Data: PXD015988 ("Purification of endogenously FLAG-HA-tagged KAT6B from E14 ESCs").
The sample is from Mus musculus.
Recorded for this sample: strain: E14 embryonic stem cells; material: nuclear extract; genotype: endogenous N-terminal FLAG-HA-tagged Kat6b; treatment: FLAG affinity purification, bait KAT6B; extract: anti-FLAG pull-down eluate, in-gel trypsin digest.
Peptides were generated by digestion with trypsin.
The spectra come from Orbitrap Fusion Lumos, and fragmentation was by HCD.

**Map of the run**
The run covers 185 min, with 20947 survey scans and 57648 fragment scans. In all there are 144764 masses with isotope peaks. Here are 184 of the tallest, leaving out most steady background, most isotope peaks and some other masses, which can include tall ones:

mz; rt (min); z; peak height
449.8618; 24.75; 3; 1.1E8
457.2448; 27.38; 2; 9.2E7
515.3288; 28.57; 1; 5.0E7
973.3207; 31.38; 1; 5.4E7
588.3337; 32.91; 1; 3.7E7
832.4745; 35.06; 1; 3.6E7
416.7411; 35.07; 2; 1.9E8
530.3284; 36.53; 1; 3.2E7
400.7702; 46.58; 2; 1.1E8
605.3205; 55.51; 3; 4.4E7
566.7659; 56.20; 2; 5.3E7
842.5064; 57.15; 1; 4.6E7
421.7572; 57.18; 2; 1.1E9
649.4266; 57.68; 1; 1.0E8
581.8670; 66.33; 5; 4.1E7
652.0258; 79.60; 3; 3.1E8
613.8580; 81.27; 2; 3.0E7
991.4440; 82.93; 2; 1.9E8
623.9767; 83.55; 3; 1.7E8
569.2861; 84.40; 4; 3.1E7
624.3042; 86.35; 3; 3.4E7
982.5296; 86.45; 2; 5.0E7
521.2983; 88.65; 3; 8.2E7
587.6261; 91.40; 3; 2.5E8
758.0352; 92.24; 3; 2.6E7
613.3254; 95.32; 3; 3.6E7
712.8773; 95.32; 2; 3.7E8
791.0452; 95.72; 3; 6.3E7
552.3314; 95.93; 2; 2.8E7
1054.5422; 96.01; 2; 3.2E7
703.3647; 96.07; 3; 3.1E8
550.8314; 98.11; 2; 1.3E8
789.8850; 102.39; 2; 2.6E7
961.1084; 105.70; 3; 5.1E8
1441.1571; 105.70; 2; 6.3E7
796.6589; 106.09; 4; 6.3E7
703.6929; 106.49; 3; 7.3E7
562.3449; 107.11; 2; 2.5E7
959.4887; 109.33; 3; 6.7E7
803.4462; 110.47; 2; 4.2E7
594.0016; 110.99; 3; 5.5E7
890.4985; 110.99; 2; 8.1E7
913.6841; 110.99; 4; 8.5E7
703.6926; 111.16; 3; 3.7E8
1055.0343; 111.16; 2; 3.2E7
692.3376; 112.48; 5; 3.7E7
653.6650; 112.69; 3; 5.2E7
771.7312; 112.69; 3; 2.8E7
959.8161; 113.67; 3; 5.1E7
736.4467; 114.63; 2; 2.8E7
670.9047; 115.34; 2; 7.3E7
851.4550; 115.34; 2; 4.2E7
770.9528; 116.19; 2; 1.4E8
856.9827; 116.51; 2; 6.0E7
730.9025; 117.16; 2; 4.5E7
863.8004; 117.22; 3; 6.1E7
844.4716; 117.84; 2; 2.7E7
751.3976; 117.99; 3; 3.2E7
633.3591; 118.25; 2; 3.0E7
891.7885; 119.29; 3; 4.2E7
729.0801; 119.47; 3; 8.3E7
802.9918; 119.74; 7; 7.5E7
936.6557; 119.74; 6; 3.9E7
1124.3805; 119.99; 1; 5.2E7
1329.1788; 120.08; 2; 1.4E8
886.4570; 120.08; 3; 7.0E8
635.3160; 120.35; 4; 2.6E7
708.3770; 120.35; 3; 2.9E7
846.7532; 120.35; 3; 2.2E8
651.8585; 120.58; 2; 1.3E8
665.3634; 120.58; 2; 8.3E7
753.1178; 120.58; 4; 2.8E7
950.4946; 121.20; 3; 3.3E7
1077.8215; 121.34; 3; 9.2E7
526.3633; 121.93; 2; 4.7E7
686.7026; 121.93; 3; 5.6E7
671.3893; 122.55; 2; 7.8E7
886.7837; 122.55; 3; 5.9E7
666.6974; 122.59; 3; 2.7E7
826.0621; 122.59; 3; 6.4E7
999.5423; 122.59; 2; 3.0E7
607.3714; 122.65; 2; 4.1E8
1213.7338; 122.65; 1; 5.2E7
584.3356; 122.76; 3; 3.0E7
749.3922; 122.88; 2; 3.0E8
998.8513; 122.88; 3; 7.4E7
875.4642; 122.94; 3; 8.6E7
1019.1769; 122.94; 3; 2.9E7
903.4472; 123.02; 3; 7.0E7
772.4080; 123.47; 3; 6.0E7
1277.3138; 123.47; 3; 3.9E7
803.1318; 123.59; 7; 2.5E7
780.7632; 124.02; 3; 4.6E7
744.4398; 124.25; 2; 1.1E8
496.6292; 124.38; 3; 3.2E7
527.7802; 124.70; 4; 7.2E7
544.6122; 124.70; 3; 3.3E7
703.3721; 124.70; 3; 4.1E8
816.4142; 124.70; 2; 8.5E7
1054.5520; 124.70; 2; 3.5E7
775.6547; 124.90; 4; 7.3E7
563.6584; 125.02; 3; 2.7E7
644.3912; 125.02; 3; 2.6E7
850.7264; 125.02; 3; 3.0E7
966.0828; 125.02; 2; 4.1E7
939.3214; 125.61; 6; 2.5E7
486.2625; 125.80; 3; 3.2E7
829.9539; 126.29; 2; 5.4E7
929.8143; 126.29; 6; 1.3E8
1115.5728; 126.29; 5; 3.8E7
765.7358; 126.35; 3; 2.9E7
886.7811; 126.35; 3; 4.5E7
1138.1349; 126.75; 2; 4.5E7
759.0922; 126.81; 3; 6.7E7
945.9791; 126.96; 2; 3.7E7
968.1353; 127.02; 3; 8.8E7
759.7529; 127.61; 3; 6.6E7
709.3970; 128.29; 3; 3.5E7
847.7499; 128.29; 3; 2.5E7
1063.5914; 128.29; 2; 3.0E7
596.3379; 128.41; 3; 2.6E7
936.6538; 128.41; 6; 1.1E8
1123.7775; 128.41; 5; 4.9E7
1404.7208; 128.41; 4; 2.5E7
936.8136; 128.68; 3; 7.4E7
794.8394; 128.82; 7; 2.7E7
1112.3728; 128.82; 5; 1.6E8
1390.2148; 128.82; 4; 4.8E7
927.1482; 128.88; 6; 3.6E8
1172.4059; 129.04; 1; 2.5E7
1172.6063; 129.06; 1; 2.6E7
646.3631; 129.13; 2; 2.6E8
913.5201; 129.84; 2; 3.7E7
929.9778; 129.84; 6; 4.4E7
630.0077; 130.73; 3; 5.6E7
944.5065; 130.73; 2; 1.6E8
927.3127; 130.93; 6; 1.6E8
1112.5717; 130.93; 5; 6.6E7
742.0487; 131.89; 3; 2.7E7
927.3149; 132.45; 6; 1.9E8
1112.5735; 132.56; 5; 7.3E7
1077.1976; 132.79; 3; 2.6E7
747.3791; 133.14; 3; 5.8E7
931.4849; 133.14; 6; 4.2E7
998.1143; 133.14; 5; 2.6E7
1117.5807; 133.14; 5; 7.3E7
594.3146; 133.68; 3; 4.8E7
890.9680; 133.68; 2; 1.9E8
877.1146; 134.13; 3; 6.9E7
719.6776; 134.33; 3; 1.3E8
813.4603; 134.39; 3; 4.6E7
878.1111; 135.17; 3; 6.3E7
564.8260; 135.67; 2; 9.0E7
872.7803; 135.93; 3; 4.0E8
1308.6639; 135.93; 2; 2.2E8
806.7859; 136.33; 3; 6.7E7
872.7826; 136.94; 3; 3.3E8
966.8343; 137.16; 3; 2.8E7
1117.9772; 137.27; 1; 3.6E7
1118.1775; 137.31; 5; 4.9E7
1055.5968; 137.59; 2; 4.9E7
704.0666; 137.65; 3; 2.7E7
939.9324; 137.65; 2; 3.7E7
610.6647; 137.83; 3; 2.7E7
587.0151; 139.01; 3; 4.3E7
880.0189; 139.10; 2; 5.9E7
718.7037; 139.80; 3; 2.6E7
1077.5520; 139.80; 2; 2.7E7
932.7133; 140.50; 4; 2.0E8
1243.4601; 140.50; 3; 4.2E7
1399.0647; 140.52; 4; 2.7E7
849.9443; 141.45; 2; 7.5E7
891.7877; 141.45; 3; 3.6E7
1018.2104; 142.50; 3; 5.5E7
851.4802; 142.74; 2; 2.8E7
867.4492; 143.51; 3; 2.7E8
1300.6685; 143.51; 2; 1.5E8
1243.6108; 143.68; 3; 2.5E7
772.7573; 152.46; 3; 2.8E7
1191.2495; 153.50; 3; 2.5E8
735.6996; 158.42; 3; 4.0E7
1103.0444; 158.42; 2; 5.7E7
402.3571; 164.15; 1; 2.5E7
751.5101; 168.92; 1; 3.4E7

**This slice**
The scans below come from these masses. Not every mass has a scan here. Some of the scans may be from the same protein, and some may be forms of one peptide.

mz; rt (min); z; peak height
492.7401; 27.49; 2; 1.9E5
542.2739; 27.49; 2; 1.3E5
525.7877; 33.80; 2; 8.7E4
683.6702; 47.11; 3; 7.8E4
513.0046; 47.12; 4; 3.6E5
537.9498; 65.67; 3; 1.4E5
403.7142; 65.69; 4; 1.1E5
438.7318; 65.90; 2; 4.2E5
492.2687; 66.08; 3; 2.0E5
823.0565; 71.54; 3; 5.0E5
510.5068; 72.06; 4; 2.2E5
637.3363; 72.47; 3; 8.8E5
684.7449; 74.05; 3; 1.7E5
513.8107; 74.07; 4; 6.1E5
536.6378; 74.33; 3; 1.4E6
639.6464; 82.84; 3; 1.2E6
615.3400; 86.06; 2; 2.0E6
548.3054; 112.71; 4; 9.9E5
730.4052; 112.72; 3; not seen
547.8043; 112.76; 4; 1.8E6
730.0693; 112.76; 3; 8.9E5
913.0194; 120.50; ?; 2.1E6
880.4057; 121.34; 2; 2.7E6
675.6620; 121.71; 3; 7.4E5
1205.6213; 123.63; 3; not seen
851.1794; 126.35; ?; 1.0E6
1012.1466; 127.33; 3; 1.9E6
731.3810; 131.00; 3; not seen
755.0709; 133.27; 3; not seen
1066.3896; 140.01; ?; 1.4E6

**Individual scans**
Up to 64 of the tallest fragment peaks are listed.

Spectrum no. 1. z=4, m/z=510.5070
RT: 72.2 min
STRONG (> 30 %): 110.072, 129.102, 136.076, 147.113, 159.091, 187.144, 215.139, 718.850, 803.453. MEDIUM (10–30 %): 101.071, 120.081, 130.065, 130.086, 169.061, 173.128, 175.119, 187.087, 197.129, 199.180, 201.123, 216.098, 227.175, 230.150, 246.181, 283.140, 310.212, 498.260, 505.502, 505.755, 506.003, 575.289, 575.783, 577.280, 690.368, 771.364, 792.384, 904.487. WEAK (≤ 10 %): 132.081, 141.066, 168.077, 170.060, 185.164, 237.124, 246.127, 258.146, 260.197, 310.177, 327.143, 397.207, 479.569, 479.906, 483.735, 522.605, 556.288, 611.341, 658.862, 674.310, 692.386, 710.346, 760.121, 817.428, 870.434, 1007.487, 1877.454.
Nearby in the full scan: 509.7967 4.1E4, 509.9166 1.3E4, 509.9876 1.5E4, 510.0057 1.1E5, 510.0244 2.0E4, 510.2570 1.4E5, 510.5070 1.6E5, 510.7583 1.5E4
Candidate sequences: {"QGWTKPNAFHVC(+57.02)ITSYK via the M+2 peak": "99%"}
Source protein: Snf2-related CREBBP activator protein (Srcap, A0A087WQ44)
Fragment assignments: 147.113 = y1, 310.177 = y2, 397.207 = y3, 498.260 = y4, 611.341 = y5, 771.364 = y6, 870.434 = y7, 1007.487 = y8, 718.850 = y12++, 479.569 = y12+++, 129.102 = y1-H2O, 130.086 = y1-NH3, 710.346 = y12-NH3++, 168.077 = b2-H2O, 169.061 = b2-NH3, 575.289 = b10-H2O++, 575.783 = b10-NH3++, 101.071 = a1, 505.502 = prec-H2O++++, 505.755 = prec-NH3++++, 187.144 = int IT-CO, 197.129 = int IT-H2O, 215.139 = int IT, 230.150 = int TK, 283.140 = int PNA, 110.072 = imm(H), 120.081 = imm(F), 136.076 = imm(Y), 159.091 = imm(W), 479.906 = y12+++ isotope, 506.003 = prec-NH3++++ isotope

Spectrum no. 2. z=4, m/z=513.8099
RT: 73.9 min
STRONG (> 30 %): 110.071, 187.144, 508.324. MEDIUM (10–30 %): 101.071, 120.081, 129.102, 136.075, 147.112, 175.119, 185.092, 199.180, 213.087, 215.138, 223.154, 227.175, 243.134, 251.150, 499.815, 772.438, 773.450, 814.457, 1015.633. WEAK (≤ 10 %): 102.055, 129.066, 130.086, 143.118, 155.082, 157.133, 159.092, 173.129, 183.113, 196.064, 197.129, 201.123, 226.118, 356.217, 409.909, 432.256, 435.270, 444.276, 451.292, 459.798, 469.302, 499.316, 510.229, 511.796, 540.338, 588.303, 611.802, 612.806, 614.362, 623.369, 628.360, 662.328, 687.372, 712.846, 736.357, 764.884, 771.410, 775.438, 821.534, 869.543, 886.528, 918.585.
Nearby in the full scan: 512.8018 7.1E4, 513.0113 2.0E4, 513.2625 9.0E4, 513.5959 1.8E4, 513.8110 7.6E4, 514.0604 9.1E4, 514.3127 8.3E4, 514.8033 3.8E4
Candidate sequences: {"ILLEIATAPDPPPRPKPVK": "90%"}
Source protein: Snf2-related CREBBP activator protein (Srcap, A0A087WQ44)
Fragment assignments: 147.112 = y1, 821.534 = y7, 918.585 = y8, 459.798 = y8++, 1015.633 = y9, 508.324 = y9++, 614.362 = y11++, 409.909 = y11+++, 227.175 = b2, 469.302 = b4, 129.102 = y1-H2O, 130.086 = y1-NH3, 499.815 = y9-NH3++, 451.292 = b4-H2O, 199.180 = a2, 356.217 = int LLE, 102.055 = imm(E)

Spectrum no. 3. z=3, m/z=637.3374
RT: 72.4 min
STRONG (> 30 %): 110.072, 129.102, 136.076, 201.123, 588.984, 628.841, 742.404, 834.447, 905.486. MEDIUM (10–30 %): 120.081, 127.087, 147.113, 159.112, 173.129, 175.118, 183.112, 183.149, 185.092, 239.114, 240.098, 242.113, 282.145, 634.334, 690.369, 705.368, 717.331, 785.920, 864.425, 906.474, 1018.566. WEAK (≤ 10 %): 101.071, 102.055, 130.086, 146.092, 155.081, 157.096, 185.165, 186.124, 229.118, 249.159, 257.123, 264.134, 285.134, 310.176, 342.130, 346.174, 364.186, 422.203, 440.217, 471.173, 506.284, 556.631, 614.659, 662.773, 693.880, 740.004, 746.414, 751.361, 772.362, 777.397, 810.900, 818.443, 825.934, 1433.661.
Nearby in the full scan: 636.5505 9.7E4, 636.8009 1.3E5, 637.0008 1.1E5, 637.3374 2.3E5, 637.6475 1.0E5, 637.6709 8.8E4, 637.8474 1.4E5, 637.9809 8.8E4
Candidate sequences: {"SGPPSPLPTATSFSGPRPR via the M+1 peak": "80%"}
Source protein: Snf2-related CREBBP activator protein (Srcap, A0A087WQ44), if the peptide is right
Fragment assignments: 175.118 = y1, 693.880 = y13++, 742.404 = y14++, 785.920 = y15++, 556.631 = y16+++, 588.984 = y17+++, 242.113 = b3, 834.447 = b9, 905.486 = b10, 777.397 = y15-NH3++, 825.934 = y16-NH3++, 810.900 = b17-NH3++, 264.134 = int PPS-H2O, 282.145 = int PPS, 120.081 = imm(F)

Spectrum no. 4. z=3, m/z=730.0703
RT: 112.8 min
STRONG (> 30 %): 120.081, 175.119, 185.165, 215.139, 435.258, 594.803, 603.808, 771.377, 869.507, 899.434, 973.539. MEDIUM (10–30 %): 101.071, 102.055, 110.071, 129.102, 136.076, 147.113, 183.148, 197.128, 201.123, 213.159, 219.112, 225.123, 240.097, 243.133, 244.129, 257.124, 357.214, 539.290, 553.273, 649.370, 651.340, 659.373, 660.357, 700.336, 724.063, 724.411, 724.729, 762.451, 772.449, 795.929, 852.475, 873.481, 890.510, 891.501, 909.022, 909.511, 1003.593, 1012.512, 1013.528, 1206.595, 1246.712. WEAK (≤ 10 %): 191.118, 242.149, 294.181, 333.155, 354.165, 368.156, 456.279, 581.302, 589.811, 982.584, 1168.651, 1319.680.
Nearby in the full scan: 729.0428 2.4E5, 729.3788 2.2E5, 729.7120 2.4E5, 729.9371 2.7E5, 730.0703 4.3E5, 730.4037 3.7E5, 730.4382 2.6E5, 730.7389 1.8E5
Candidate sequences: {"EIELLRHEGELPLEELLR": "99%"}
Source protein: Snf2-related CREBBP activator protein (Srcap, A0A087WQ44)
Fragment assignments: 175.119 = y1, 659.373 = y5, 772.449 = y6, 869.507 = y7, 435.258 = y7++, 982.584 = y8, 1168.651 = y10, 795.929 = y13++, 852.475 = y14++, 909.022 = y15++, 973.539 = y16++, 243.133 = b2, 891.501 = b7, 539.290 = b9++, 1206.595 = b10, 603.808 = b10++, 1319.680 = b11, 660.357 = b11++, 225.123 = b2-H2O, 354.165 = b3-H2O, 873.481 = b7-H2O, 594.803 = b10-H2O++, 651.340 = b11-H2O++, 102.055 = a1, 215.139 = a2, 724.063 = prec-H2O+++, 110.071 = imm(H)
Probably co-isolated: VISGVLQLGNIAFK, 2+, precursor 729.94. Ions: 147.113 = y1, 213.159 = b2, 294.181 = y2, 357.214 = b4, 456.279 = b5, 649.370 = y6, 762.451 = y7, 890.510 = y8, 1003.593 = y9, 1246.712 = y12

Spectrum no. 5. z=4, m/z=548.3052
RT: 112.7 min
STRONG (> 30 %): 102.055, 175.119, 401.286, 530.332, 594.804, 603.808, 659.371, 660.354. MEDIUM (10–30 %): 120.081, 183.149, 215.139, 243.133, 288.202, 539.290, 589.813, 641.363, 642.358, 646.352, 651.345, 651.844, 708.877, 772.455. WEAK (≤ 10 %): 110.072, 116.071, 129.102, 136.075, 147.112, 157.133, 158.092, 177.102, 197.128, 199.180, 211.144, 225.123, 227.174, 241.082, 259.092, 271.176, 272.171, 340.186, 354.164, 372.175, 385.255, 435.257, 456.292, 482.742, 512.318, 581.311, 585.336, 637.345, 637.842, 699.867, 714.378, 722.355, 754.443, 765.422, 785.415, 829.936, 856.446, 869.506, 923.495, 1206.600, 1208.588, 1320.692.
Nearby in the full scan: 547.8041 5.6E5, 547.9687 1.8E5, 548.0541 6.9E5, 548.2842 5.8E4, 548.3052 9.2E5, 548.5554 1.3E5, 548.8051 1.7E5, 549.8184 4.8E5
Candidate sequences: {"EIELLRHEGELPLEELLR via the M+2 peak": "99%"}
Source protein: Snf2-related CREBBP activator protein (Srcap, A0A087WQ44)
Fragment assignments: 175.119 = y1, 288.202 = y2, 401.286 = y3, 530.332 = y4, 659.371 = y5, 772.455 = y6, 869.506 = y7, 435.257 = y7++, 243.133 = b2, 372.175 = b3, 754.443 = b6, 539.290 = b9++, 1206.600 = b10, 603.808 = b10++, 660.354 = b11++, 708.877 = b12++, 765.422 = b13++, 829.936 = b14++, 158.092 = y1-NH3, 271.176 = y2-NH3, 512.318 = y4-H2O, 641.363 = y5-H2O, 225.123 = b2-H2O, 354.164 = b3-H2O, 594.804 = b10-H2O++, 651.345 = b11-H2O++, 699.867 = b12-H2O++, 102.055 = a1, 215.139 = a2, 183.149 = int LP-CO, 199.180 = int LL-CO, 211.144 = int LP, 227.174 = int LL, 241.082 = int EE-H2O, 259.092 = int EE, 340.186 = int ELP, 110.072 = imm(H), 651.844 = b11-H2O++ isotope

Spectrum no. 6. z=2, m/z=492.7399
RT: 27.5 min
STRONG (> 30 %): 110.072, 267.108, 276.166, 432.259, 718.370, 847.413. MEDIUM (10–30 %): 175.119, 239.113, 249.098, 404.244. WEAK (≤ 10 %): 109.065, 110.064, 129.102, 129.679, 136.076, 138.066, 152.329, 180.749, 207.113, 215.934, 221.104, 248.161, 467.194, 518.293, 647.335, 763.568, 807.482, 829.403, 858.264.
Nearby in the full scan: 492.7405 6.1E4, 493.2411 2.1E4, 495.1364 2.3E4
Candidate sequences: {"HEAEIETR": "99%"}
Source protein: Snf2-related CREBBP activator protein (Srcap, A0A087WQ44)
Fragment assignments: 175.119 = y1, 276.166 = y2, 518.293 = y4, 647.335 = y5, 718.370 = y6, 847.413 = y7, 267.108 = b2, 829.403 = y7-H2O, 249.098 = b2-H2O, 239.113 = a2, 110.072 = imm(H)

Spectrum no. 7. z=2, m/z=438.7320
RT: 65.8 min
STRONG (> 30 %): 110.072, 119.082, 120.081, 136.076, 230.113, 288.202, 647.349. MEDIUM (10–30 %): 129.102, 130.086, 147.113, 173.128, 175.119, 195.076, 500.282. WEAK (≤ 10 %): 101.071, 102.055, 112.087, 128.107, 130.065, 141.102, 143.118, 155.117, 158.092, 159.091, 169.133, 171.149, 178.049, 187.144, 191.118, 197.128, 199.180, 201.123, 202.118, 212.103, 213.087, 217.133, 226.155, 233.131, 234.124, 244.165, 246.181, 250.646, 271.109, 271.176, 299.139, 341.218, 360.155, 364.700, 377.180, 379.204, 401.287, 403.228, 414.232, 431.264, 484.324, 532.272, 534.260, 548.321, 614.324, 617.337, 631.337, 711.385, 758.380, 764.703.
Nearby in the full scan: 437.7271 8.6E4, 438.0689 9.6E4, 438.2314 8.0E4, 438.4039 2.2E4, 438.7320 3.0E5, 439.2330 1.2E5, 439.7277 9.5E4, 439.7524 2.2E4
Candidate sequences: {"TQFPDLR": "99%"}
Source protein: Snf2-related CREBBP activator protein (Srcap, A0A087WQ44)
Fragment assignments: 175.119 = y1, 288.202 = y2, 403.228 = y3, 500.282 = y4, 250.646 = y4++, 647.349 = y5, 230.113 = b2, 377.180 = b3, 158.092 = y1-NH3, 271.176 = y2-NH3, 758.380 = y6-NH3, 379.204 = y6-H2O++, 212.103 = b2-H2O, 213.087 = b2-NH3, 360.155 = b3-NH3, 202.118 = a2, 101.071 = imm(Q), 112.087 = imm(R-NH3), 120.081 = imm(F)

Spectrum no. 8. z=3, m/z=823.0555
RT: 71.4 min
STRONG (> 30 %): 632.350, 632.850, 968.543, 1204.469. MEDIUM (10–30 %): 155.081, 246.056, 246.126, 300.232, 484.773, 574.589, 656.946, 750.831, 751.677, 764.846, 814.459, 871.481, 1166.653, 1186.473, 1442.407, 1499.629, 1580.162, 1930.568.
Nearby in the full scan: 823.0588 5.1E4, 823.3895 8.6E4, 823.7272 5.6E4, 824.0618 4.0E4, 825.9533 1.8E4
Candidate sequences: {"DDERSEVDGGSGPPTPGPTTTLGPK": "60%"}
Source protein: Snf2-related CREBBP activator protein (Srcap, A0A087WQ44), if the peptide is right
Fragment assignments: 814.459 = y8, 871.481 = y9, 968.543 = y10, 484.773 = y10++, 1166.653 = y12, 632.350 = y13++, 1204.469 = b12, 1499.629 = b15, 1186.473 = b12-H2O, 155.081 = int GP, 632.850 = y13++ isotope

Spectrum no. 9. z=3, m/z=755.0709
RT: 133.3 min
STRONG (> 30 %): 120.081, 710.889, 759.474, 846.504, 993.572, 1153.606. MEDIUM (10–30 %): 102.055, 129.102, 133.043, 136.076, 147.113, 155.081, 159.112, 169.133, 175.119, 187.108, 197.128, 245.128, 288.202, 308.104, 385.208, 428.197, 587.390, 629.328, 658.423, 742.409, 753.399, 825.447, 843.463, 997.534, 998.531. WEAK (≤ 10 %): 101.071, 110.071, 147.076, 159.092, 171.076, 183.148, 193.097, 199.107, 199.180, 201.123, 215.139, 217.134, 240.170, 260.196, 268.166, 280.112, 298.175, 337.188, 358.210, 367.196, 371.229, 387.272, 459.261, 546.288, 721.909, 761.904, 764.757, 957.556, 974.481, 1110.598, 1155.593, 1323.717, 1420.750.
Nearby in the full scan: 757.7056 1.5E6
Candidate sequences: {"PVTSPFITPGIC(+57.02)FSTASLVLR": "99%"}
Source protein: Snf2-related CREBBP activator protein (Srcap, A0A087WQ44)
Fragment assignments: 175.119 = y1, 288.202 = y2, 387.272 = y3, 587.390 = y5, 658.423 = y6, 759.474 = y7, 846.504 = y8, 993.572 = y9, 1153.606 = y10, 1323.717 = y12, 1420.750 = y13, 710.889 = y13++, 197.128 = b2, 298.175 = b3, 385.208 = b4, 629.328 = b6, 742.409 = b7, 843.463 = b8, 997.534 = b10, 371.229 = y7-H2O++, 367.196 = b4-H2O, 825.447 = b8-H2O, 169.133 = a2, 155.081 = int PG, 199.107 = int TP, 201.123 = int VT, 215.139 = int IT, 217.134 = int PF-CO, 245.128 = int PF, 268.166 = int PGI, 280.112 = int C(+57.02)F-CO, 308.104 = int C(+57.02)F, 358.210 = int PFI, 428.197 = int PGIC(+57.02), 459.261 = int PFIT, 120.081 = imm(F), 133.043 = imm(C(cam)), 998.531 = b10 isotope

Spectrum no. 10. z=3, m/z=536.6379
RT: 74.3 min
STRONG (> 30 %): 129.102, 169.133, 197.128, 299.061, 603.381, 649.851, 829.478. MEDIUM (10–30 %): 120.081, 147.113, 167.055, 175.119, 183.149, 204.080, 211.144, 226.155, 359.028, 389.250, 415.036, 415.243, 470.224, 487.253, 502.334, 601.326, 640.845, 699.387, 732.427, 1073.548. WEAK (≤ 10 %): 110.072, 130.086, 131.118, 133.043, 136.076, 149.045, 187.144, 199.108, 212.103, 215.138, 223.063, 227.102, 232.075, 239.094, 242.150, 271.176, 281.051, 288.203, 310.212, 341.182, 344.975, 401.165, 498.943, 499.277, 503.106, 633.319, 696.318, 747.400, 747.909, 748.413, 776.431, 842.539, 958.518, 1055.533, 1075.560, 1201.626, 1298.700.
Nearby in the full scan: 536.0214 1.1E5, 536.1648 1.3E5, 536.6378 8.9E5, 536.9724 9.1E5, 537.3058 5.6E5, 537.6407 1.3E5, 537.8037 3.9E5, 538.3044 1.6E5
Candidate sequences: {"LPVPKDEPETLTLR": "99%"}
Source protein: Snf2-related CREBBP activator protein (Srcap, A0A087WQ44)
Fragment assignments: 175.119 = y1, 288.203 = y2, 389.250 = y3, 502.334 = y4, 603.381 = y5, 732.427 = y6, 829.478 = y7, 415.243 = y7++, 958.518 = y8, 1073.548 = y9, 601.326 = y10++, 1298.700 = y11, 649.851 = y11++, 699.387 = y12++, 747.909 = y13++, 498.943 = y13+++, 211.144 = b2, 310.212 = b3, 271.176 = y2-NH3, 1055.533 = y9-H2O, 640.845 = y11-H2O++, 183.149 = a2, 169.133 = int PV-CO, 187.144 = int TL-CO, 197.128 = int PV, 199.108 = int EP-CO, 215.138 = int TL, 226.155 = int PK, 227.102 = int EP, 341.182 = int PKD, 470.224 = int PKDE, 696.318 = int PKDEPE, 499.277 = y13+++ isotope, 748.413 = y13++ isotope

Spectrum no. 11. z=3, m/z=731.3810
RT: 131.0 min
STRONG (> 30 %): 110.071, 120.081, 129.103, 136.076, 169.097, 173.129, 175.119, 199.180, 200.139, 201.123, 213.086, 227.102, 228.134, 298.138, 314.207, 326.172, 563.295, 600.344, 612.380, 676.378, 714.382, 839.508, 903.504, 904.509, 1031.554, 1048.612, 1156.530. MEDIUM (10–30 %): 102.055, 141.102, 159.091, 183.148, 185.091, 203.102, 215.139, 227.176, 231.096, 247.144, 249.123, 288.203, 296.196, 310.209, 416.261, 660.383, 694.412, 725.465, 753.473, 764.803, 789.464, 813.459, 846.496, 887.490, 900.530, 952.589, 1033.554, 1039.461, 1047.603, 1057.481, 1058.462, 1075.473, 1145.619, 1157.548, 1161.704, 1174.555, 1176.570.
Candidate sequences: {"ETLATGHFMSVINILM(+15.99)QLR via the M+2 peak": "85%"}
Source protein: Snf2-related CREBBP activator protein (Srcap, A0A087WQ44)
Fragment assignments: 175.119 = y1, 288.203 = y2, 416.261 = y3, 563.295 = y4, 676.378 = y5, 789.464 = y6, 903.504 = y7, 231.096 = b2, 1075.473 = b10, 1174.555 = b11, 612.380 = y5-CH4SO, 725.465 = y6-CH4SO, 839.508 = y7-CH4SO, 952.589 = y8-CH4SO, 213.086 = b2-H2O, 326.172 = b3-H2O, 1057.481 = b10-H2O, 1156.530 = b11-H2O, 102.055 = a1, 203.102 = a2, 110.071 = imm(H), 120.081 = imm(F), 904.509 = y7 isotope

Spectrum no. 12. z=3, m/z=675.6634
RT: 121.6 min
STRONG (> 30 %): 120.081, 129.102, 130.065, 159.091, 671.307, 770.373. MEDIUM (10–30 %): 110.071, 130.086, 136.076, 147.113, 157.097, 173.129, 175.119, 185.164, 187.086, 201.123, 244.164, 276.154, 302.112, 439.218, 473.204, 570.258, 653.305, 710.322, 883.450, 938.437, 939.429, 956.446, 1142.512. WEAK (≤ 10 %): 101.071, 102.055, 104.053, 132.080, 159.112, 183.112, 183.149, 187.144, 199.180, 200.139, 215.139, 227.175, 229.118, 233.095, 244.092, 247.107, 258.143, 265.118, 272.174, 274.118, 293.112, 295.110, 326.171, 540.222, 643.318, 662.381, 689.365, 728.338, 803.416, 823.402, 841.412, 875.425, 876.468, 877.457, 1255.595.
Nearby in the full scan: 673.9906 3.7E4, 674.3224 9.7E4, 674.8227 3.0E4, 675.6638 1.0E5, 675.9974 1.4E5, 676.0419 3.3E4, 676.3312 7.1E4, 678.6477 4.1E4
Candidate sequences: {"EYQHIGLDWLVTMYEK": "99%"}
Source protein: Snf2-related CREBBP activator protein (Srcap, A0A087WQ44)
Fragment assignments: 147.113 = y1, 276.154 = y2, 439.218 = y3, 570.258 = y4, 770.373 = y6, 883.450 = y7, 293.112 = b2, 671.307 = b5, 728.338 = b6, 841.412 = b7, 956.446 = b8, 1142.512 = b9, 1255.595 = b10, 875.425 = b14++, 129.102 = y1-H2O, 130.086 = y1-NH3, 258.143 = y2-H2O, 540.222 = b4-H2O, 653.305 = b5-H2O, 710.322 = b6-H2O, 823.402 = b7-H2O, 938.437 = b8-H2O, 939.429 = b8-NH3, 102.055 = a1, 265.118 = a2, 643.318 = a5, 173.129 = int VT-CO, 183.112 = int VT-H2O, 201.123 = int VT, 229.118 = int LD, 233.095 = int TM, 274.118 = int DW-CO, 295.110 = int MY, 302.112 = int DW, 101.071 = imm(Q), 104.053 = imm(M), 110.071 = imm(H), 136.076 = imm(Y), 159.091 = imm(W)

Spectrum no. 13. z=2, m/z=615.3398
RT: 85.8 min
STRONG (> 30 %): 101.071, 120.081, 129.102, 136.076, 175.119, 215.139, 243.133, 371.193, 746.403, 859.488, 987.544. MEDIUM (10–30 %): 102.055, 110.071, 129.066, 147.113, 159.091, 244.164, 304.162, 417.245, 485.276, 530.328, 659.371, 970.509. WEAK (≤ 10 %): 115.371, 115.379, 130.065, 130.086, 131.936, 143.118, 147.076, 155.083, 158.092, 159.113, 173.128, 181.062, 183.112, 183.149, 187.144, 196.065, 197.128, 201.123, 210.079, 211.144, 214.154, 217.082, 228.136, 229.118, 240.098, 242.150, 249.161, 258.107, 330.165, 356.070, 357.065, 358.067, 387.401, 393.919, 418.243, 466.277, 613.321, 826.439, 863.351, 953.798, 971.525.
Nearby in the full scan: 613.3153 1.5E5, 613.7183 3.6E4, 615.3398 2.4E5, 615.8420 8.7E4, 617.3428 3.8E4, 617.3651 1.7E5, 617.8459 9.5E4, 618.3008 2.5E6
Candidate sequences: {"LEQLSEIIER": "99%"}
Source protein: Snf2-related CREBBP activator protein (Srcap, A0A087WQ44)
Fragment assignments: 175.119 = y1, 304.162 = y2, 417.245 = y3, 530.328 = y4, 659.371 = y5, 746.403 = y6, 859.488 = y7, 987.544 = y8, 243.133 = b2, 371.193 = b3, 158.092 = y1-NH3, 485.276 = y8-H2O++, 215.139 = a2, 173.128 = int LS-CO, 183.112 = int LS-H2O, 201.123 = int LS, 214.154 = int QL-CO, 217.082 = int SE, 240.098 = int EQ-H2O, 242.150 = int QL, 258.107 = int EQ, 330.165 = int LSE, 101.071 = imm(Q), 102.055 = imm(E)

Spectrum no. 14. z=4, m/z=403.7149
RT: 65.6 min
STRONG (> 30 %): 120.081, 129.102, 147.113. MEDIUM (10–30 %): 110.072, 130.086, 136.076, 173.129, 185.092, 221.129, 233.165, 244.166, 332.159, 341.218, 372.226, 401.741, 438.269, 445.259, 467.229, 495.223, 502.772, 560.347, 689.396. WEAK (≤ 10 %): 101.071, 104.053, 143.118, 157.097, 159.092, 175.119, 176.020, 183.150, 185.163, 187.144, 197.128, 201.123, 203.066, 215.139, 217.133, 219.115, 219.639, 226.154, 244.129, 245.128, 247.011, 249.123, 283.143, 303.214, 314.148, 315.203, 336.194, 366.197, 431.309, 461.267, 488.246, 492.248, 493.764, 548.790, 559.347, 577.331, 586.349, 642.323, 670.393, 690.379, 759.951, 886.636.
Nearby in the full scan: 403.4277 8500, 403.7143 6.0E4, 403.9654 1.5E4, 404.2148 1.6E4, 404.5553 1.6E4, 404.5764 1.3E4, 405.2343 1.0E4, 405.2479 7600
Candidate sequences: {"SPFYLDSLEEKRK": "99%"}
Source protein: Snf2-related CREBBP activator protein (Srcap, A0A087WQ44)
Fragment assignments: 147.113 = y1, 303.214 = y2, 431.309 = y3, 560.347 = y4, 689.396 = y5, 401.741 = y6++, 445.259 = y7++, 502.772 = y8++, 185.092 = b2, 332.159 = b3, 495.223 = b4, 129.102 = y1-H2O, 130.086 = y1-NH3, 336.194 = y5-H2O++, 493.764 = y8-H2O++, 314.148 = b3-H2O, 157.097 = a2, 467.229 = a4, 173.129 = int SL-CO, 201.123 = int SL, 203.066 = int DS, 217.133 = int PF-CO, 245.128 = int PF, 120.081 = imm(F), 136.076 = imm(Y)

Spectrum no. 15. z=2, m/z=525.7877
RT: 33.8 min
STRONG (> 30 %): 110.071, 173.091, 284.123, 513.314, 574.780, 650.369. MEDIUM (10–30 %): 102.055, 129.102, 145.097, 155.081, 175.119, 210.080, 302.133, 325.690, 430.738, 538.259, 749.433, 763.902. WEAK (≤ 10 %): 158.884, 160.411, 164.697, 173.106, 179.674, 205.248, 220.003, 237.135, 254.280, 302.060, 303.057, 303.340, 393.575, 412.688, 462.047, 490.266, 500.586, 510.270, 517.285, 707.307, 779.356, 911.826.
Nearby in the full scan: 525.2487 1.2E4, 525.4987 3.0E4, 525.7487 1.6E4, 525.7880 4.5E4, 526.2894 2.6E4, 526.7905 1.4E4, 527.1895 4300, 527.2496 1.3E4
Candidate sequences: {"ATEVHPLQR": "99%"}
Source protein: Snf2-related CREBBP activator protein (Srcap, A0A087WQ44)
Fragment assignments: 175.119 = y1, 513.314 = y4, 650.369 = y5, 325.690 = y5++, 749.433 = y6, 490.266 = y8++, 173.091 = b2, 302.133 = b3, 538.259 = b5, 430.738 = y7-H2O++, 155.081 = b2-H2O, 284.123 = b3-H2O, 145.097 = a2, 237.135 = int VH, 102.055 = imm(E), 110.071 = imm(H)

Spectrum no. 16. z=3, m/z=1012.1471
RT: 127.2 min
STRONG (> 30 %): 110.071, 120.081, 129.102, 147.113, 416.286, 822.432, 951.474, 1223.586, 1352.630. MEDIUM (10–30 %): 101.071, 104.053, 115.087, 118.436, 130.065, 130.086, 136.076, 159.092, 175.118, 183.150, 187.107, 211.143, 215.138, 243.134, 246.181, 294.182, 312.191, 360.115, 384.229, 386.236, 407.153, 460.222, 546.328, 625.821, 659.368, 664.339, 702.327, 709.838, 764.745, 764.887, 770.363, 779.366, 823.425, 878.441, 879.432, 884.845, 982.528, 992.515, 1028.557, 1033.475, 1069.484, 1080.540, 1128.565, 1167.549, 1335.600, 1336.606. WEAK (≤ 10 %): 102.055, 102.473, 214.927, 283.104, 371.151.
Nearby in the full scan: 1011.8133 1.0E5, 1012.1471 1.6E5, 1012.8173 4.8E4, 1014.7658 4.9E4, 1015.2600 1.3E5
Candidate sequences: {"EFKEWFSNPLTGMIEGSQEYNEGLVK via the M+2 peak": "75%", "EFKEWFSN(+0.98)PLTGMIEGSQEYNEGLVK via the M+1 peak": "15%"}
Either deamidation, or the instrument picked a heavier isotope.
Source protein: Snf2-related CREBBP activator protein (Srcap, A0A087WQ44)
Fragment assignments under the best match: 147.113 = y1, 246.181 = y2, 416.286 = y4, 659.368 = y6, 822.432 = y7, 951.474 = y8, 1223.586 = y11, 1352.630 = y12, 129.102 = y1-H2O, 130.086 = y1-NH3, 1335.600 = y12-NH3, 702.327 = b5-H2O, 709.838 = b12-H2O++, 102.055 = a1, 183.150 = int PL-CO, 211.143 = int PL, 215.138 = int LT, 243.134 = int IE, 294.182 = int PLT-H2O, 312.191 = int PLT, 407.153 = int EYN, 101.071 = imm(Q), 104.053 = imm(M), 120.081 = imm(F), 136.076 = imm(Y), 159.092 = imm(W), 1336.606 = y12-NH3 isotope

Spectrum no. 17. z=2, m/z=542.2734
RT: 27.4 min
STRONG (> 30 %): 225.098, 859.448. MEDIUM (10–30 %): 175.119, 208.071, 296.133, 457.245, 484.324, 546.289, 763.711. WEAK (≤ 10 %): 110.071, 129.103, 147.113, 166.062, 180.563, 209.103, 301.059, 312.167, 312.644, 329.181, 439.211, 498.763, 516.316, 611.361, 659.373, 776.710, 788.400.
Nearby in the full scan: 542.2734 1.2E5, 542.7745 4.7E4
Candidate sequences: {"SHAEIAEQAK": "99%"}
Source protein: Snf2-related CREBBP activator protein (Srcap, A0A087WQ44)
Fragment assignments: 147.113 = y1, 546.289 = y5, 659.373 = y6, 788.400 = y7, 859.448 = y8, 498.763 = y9++, 225.098 = b2, 296.133 = b3, 129.103 = y1-H2O, 329.181 = y3-NH3, 457.245 = y4-H2O, 209.103 = int HA, 110.071 = imm(H)

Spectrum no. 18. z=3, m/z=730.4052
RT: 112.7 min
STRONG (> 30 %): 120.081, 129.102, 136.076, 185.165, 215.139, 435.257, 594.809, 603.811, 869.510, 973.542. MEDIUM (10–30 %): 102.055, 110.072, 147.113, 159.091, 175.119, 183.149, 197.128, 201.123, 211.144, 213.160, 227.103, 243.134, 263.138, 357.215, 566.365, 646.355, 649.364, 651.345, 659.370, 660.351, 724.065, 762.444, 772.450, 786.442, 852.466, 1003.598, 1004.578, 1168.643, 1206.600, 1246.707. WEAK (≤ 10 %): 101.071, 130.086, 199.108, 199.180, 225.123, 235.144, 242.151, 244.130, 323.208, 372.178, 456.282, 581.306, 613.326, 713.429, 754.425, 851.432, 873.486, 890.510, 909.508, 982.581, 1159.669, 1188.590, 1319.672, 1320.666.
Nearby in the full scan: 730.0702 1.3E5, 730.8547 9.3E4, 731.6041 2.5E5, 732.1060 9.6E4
Candidate sequences: {"EIELLRHEGELPLEELLR via the M+1 peak": "99%"}
Source protein: Snf2-related CREBBP activator protein (Srcap, A0A087WQ44)
Fragment assignments: 175.119 = y1, 659.370 = y5, 772.450 = y6, 869.510 = y7, 435.257 = y7++, 982.581 = y8, 1168.643 = y10, 649.364 = y11++, 852.466 = y14++, 973.542 = y16++, 243.134 = b2, 372.178 = b3, 1206.600 = b10, 603.811 = b10++, 1319.672 = b11, 660.351 = b11++, 225.123 = b2-H2O, 873.486 = b7-H2O, 1188.590 = b10-H2O, 594.809 = b10-H2O++, 651.345 = b11-H2O++, 102.055 = a1, 215.139 = a2, 724.065 = prec-H2O+++, 183.149 = int LP-CO, 211.144 = int LP, 110.072 = imm(H), 1320.666 = b11 isotope

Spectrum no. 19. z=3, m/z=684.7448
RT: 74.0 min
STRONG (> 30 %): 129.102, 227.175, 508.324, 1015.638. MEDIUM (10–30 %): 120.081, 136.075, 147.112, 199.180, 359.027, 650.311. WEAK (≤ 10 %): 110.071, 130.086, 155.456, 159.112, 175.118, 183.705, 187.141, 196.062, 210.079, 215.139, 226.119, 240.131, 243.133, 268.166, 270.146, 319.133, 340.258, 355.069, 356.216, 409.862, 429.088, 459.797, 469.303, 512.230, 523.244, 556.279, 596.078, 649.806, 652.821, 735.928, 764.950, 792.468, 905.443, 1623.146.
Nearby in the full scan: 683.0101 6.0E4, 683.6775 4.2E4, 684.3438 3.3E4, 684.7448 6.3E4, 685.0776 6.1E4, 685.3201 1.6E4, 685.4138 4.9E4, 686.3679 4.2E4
Same neutral mass as scan 2, at another charge and at about the same time. Recurring here: scan 2's b2, b4, y1, y8++, y9 and y9++.
Candidate sequences: {"ILLEIATAPDPPPRPKPVK": "90%"}
Source protein: Snf2-related CREBBP activator protein (Srcap, A0A087WQ44)
Fragment assignments: 147.112 = y1, 459.797 = y8++, 1015.638 = y9, 508.324 = y9++, 735.928 = y14++, 792.468 = y15++, 227.175 = b2, 340.258 = b3, 469.303 = b4, 129.102 = y1-H2O, 130.086 = y1-NH3, 199.180 = a2, 215.139 = int LE-CO, 243.133 = int LE, 270.146 = int TAP, 356.216 = int LLE

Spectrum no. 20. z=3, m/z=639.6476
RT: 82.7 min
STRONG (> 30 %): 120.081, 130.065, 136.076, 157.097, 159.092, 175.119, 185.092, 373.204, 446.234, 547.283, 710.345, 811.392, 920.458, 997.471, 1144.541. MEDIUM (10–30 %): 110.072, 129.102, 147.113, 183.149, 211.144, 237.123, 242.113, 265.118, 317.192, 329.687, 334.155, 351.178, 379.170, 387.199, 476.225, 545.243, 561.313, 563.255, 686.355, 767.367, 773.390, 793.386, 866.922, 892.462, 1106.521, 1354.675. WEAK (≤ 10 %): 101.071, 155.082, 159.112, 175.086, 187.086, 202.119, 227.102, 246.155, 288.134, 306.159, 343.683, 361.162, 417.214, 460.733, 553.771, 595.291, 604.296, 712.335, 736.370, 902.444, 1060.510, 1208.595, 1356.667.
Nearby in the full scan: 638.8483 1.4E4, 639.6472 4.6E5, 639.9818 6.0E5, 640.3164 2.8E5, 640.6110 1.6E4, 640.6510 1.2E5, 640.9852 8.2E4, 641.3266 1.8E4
Candidate sequences: {"SPGPSHPIFWTYTEAAR": "99%"}
Source protein: Snf2-related CREBBP activator protein (Srcap, A0A087WQ44)
Fragment assignments: 175.119 = y1, 246.155 = y2, 317.192 = y3, 446.234 = y4, 547.283 = y5, 710.345 = y6, 811.392 = y7, 997.471 = y8, 1144.541 = y9, 1354.675 = y11, 866.922 = y15++, 185.092 = b2, 242.113 = b3, 563.255 = b6, 773.390 = b8, 387.199 = b8++, 920.458 = b9, 460.733 = b9++, 553.771 = b10++, 604.296 = b11++, 793.386 = y7-H2O, 545.243 = b6-H2O, 902.444 = b9-H2O, 595.291 = b11-H2O++, 157.097 = a2, 892.462 = a9, 155.082 = int PG, 183.149 = int PI-CO, 211.144 = int PI, 237.123 = int TY-CO, 265.118 = int TY, 288.134 = int WT, 306.159 = int FW-CO, 334.155 = int FW, 379.170 = int GPSH, 476.225 = int PGPSH, 110.072 = imm(H), 120.081 = imm(F), 136.076 = imm(Y), 159.092 = imm(W)

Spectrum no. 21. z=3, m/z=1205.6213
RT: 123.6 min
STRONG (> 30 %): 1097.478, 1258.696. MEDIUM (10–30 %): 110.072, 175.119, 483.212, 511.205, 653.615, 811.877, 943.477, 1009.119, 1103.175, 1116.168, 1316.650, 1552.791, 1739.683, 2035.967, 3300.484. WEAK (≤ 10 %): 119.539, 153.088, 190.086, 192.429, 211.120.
Candidate sequences: {"VC(+57.02)NHPNLFDPRPVTSPFITPGIC(+57.02)FSTASLVLR via the M+2 peak": "60%"}
Source protein: Snf2-related CREBBP activator protein (Srcap, A0A087WQ44), if the peptide is right
Fragment assignments: 175.119 = y1, 1258.696 = y23++, 511.205 = b4, 1097.478 = b9, 483.212 = b8-NH3++, 110.072 = imm(H)

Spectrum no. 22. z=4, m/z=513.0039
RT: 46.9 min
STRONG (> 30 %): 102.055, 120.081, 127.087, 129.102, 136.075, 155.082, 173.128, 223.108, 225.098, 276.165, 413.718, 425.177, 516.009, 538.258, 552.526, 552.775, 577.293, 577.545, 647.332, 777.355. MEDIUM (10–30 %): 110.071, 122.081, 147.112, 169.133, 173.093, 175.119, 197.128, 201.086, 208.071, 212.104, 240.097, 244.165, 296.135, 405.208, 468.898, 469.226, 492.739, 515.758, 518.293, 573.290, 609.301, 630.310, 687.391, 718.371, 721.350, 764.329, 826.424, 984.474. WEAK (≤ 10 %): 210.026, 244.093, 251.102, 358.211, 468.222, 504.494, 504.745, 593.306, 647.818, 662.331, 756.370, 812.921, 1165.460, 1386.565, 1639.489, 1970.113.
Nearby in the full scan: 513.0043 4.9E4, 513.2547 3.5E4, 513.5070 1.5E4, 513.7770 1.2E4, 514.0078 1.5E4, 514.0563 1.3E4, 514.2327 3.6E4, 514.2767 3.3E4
Compared with scan 6, the neutral mass is about 1064.52 Da heavier. Recurring here: that scan's y1, y2, y4, y5 and y6.
Candidate sequences: {"SHAEIAEQAKHEAEIETR": "99%"}
Source protein: Snf2-related CREBBP activator protein (Srcap, A0A087WQ44)
Fragment assignments: 175.119 = y1, 276.165 = y2, 405.208 = y3, 518.293 = y4, 647.332 = y5, 718.371 = y6, 984.474 = y8, 492.739 = y8++, 756.370 = y13++, 812.921 = y14++, 225.098 = b2, 296.135 = b3, 425.177 = b4, 538.258 = b5, 609.301 = b6, 469.226 = b9++, 468.222 = b13+++, 630.310 = y5-NH3, 647.818 = y11-NH3++, 102.055 = imm(E), 110.071 = imm(H)

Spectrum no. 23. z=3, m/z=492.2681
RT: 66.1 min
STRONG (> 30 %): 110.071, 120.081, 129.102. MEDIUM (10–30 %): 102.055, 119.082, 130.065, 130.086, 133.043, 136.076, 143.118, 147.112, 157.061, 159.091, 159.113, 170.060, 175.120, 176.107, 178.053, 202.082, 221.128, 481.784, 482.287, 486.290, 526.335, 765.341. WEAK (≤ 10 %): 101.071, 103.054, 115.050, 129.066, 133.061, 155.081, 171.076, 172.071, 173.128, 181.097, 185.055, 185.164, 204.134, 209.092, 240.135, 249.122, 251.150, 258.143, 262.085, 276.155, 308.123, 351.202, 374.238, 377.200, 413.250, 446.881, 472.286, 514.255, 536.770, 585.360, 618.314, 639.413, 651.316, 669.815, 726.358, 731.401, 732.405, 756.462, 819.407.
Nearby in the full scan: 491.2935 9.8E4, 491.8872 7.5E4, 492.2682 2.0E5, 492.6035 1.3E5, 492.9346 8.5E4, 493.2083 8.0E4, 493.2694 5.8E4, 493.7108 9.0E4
Candidate sequences: {"KLNGILADEM(+15.99)GLGK": "90%"}
Source protein: Snf2-related CREBBP activator protein (Srcap, A0A087WQ44)
Fragment assignments: 147.112 = y1, 204.134 = y2, 159.113 = y3++, 374.238 = y4, 765.341 = y7, 413.250 = b4, 526.335 = b5, 639.413 = b6, 129.102 = y1-H2O, 130.086 = y1-NH3, 102.055 = imm(E)

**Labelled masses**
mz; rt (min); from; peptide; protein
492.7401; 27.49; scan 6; HEAEIETR; Srcap
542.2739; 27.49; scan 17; SHAEIAEQAK; Srcap
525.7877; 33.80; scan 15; ATEVHPLQR; Srcap
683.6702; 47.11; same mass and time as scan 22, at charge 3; SHAEIAEQAKHEAEIETR; Srcap
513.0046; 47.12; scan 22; SHAEIAEQAKHEAEIETR; Srcap
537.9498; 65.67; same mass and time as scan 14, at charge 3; SPFYLDSLEEKRK; Srcap
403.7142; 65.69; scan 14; SPFYLDSLEEKRK; Srcap
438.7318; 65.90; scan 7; TQFPDLR; Srcap
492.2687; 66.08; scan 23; KLNGILADEM(+15.99)GLGK; Srcap
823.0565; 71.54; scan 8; DDERSEVDGGSGPPTPGPTTTLGPK (uncertain); Srcap, if the peptide is right
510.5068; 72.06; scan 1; QGWTKPNAFHVC(+57.02)ITSYK via the M+2 peak; Srcap
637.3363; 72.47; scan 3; SGPPSPLPTATSFSGPRPR via the M+1 peak (uncertain); Srcap, if the peptide is right
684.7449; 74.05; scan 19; ILLEIATAPDPPPRPKPVK; Srcap
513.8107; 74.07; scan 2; ILLEIATAPDPPPRPKPVK; Srcap
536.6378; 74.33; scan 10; LPVPKDEPETLTLR; Srcap
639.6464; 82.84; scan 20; SPGPSHPIFWTYTEAAR; Srcap
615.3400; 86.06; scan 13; LEQLSEIIER; Srcap
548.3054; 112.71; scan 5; EIELLRHEGELPLEELLR via the M+2 peak; Srcap
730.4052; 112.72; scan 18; EIELLRHEGELPLEELLR via the M+1 peak; Srcap
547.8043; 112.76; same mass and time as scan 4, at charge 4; EIELLRHEGELPLEELLR; Srcap
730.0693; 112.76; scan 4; EIELLRHEGELPLEELLR; Srcap
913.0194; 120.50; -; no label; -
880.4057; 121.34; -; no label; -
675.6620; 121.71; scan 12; EYQHIGLDWLVTMYEK; Srcap
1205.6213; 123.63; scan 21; VC(+57.02)NHPNLFDPRPVTSPFITPGIC(+57.02)FSTASLVLR via the M+2 peak (uncertain); Srcap, if the peptide is right
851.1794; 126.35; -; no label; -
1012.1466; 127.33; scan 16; EFKEWFSNPLTGMIEGSQEYNEGLVK via the M+2 peak (uncertain); Srcap
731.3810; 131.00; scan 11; ETLATGHFMSVINILM(+15.99)QLR via the M+2 peak; Srcap
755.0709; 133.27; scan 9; PVTSPFITPGIC(+57.02)FSTASLVLR; Srcap
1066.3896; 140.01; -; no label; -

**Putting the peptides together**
- Scans 1, 2, 4, 5, 6, 7, 9, 10, 11, 12, 13, 14, 15, 16, 17, 18, 19, 20, 22 and 23: 17 peptides of Snf2-related CREBBP activator protein (Srcap, A0A087WQ44). These scans cover residues 92-109, 320-337, 632-661, 722-738, 814-839, 892-910, 923-952, 985-1003, 1841-1854, 1882-1894, 1940-1956, 1966-1975 and 2030-2036 of its 3271 residues. Scans 3, 8 and 21 may belong here too.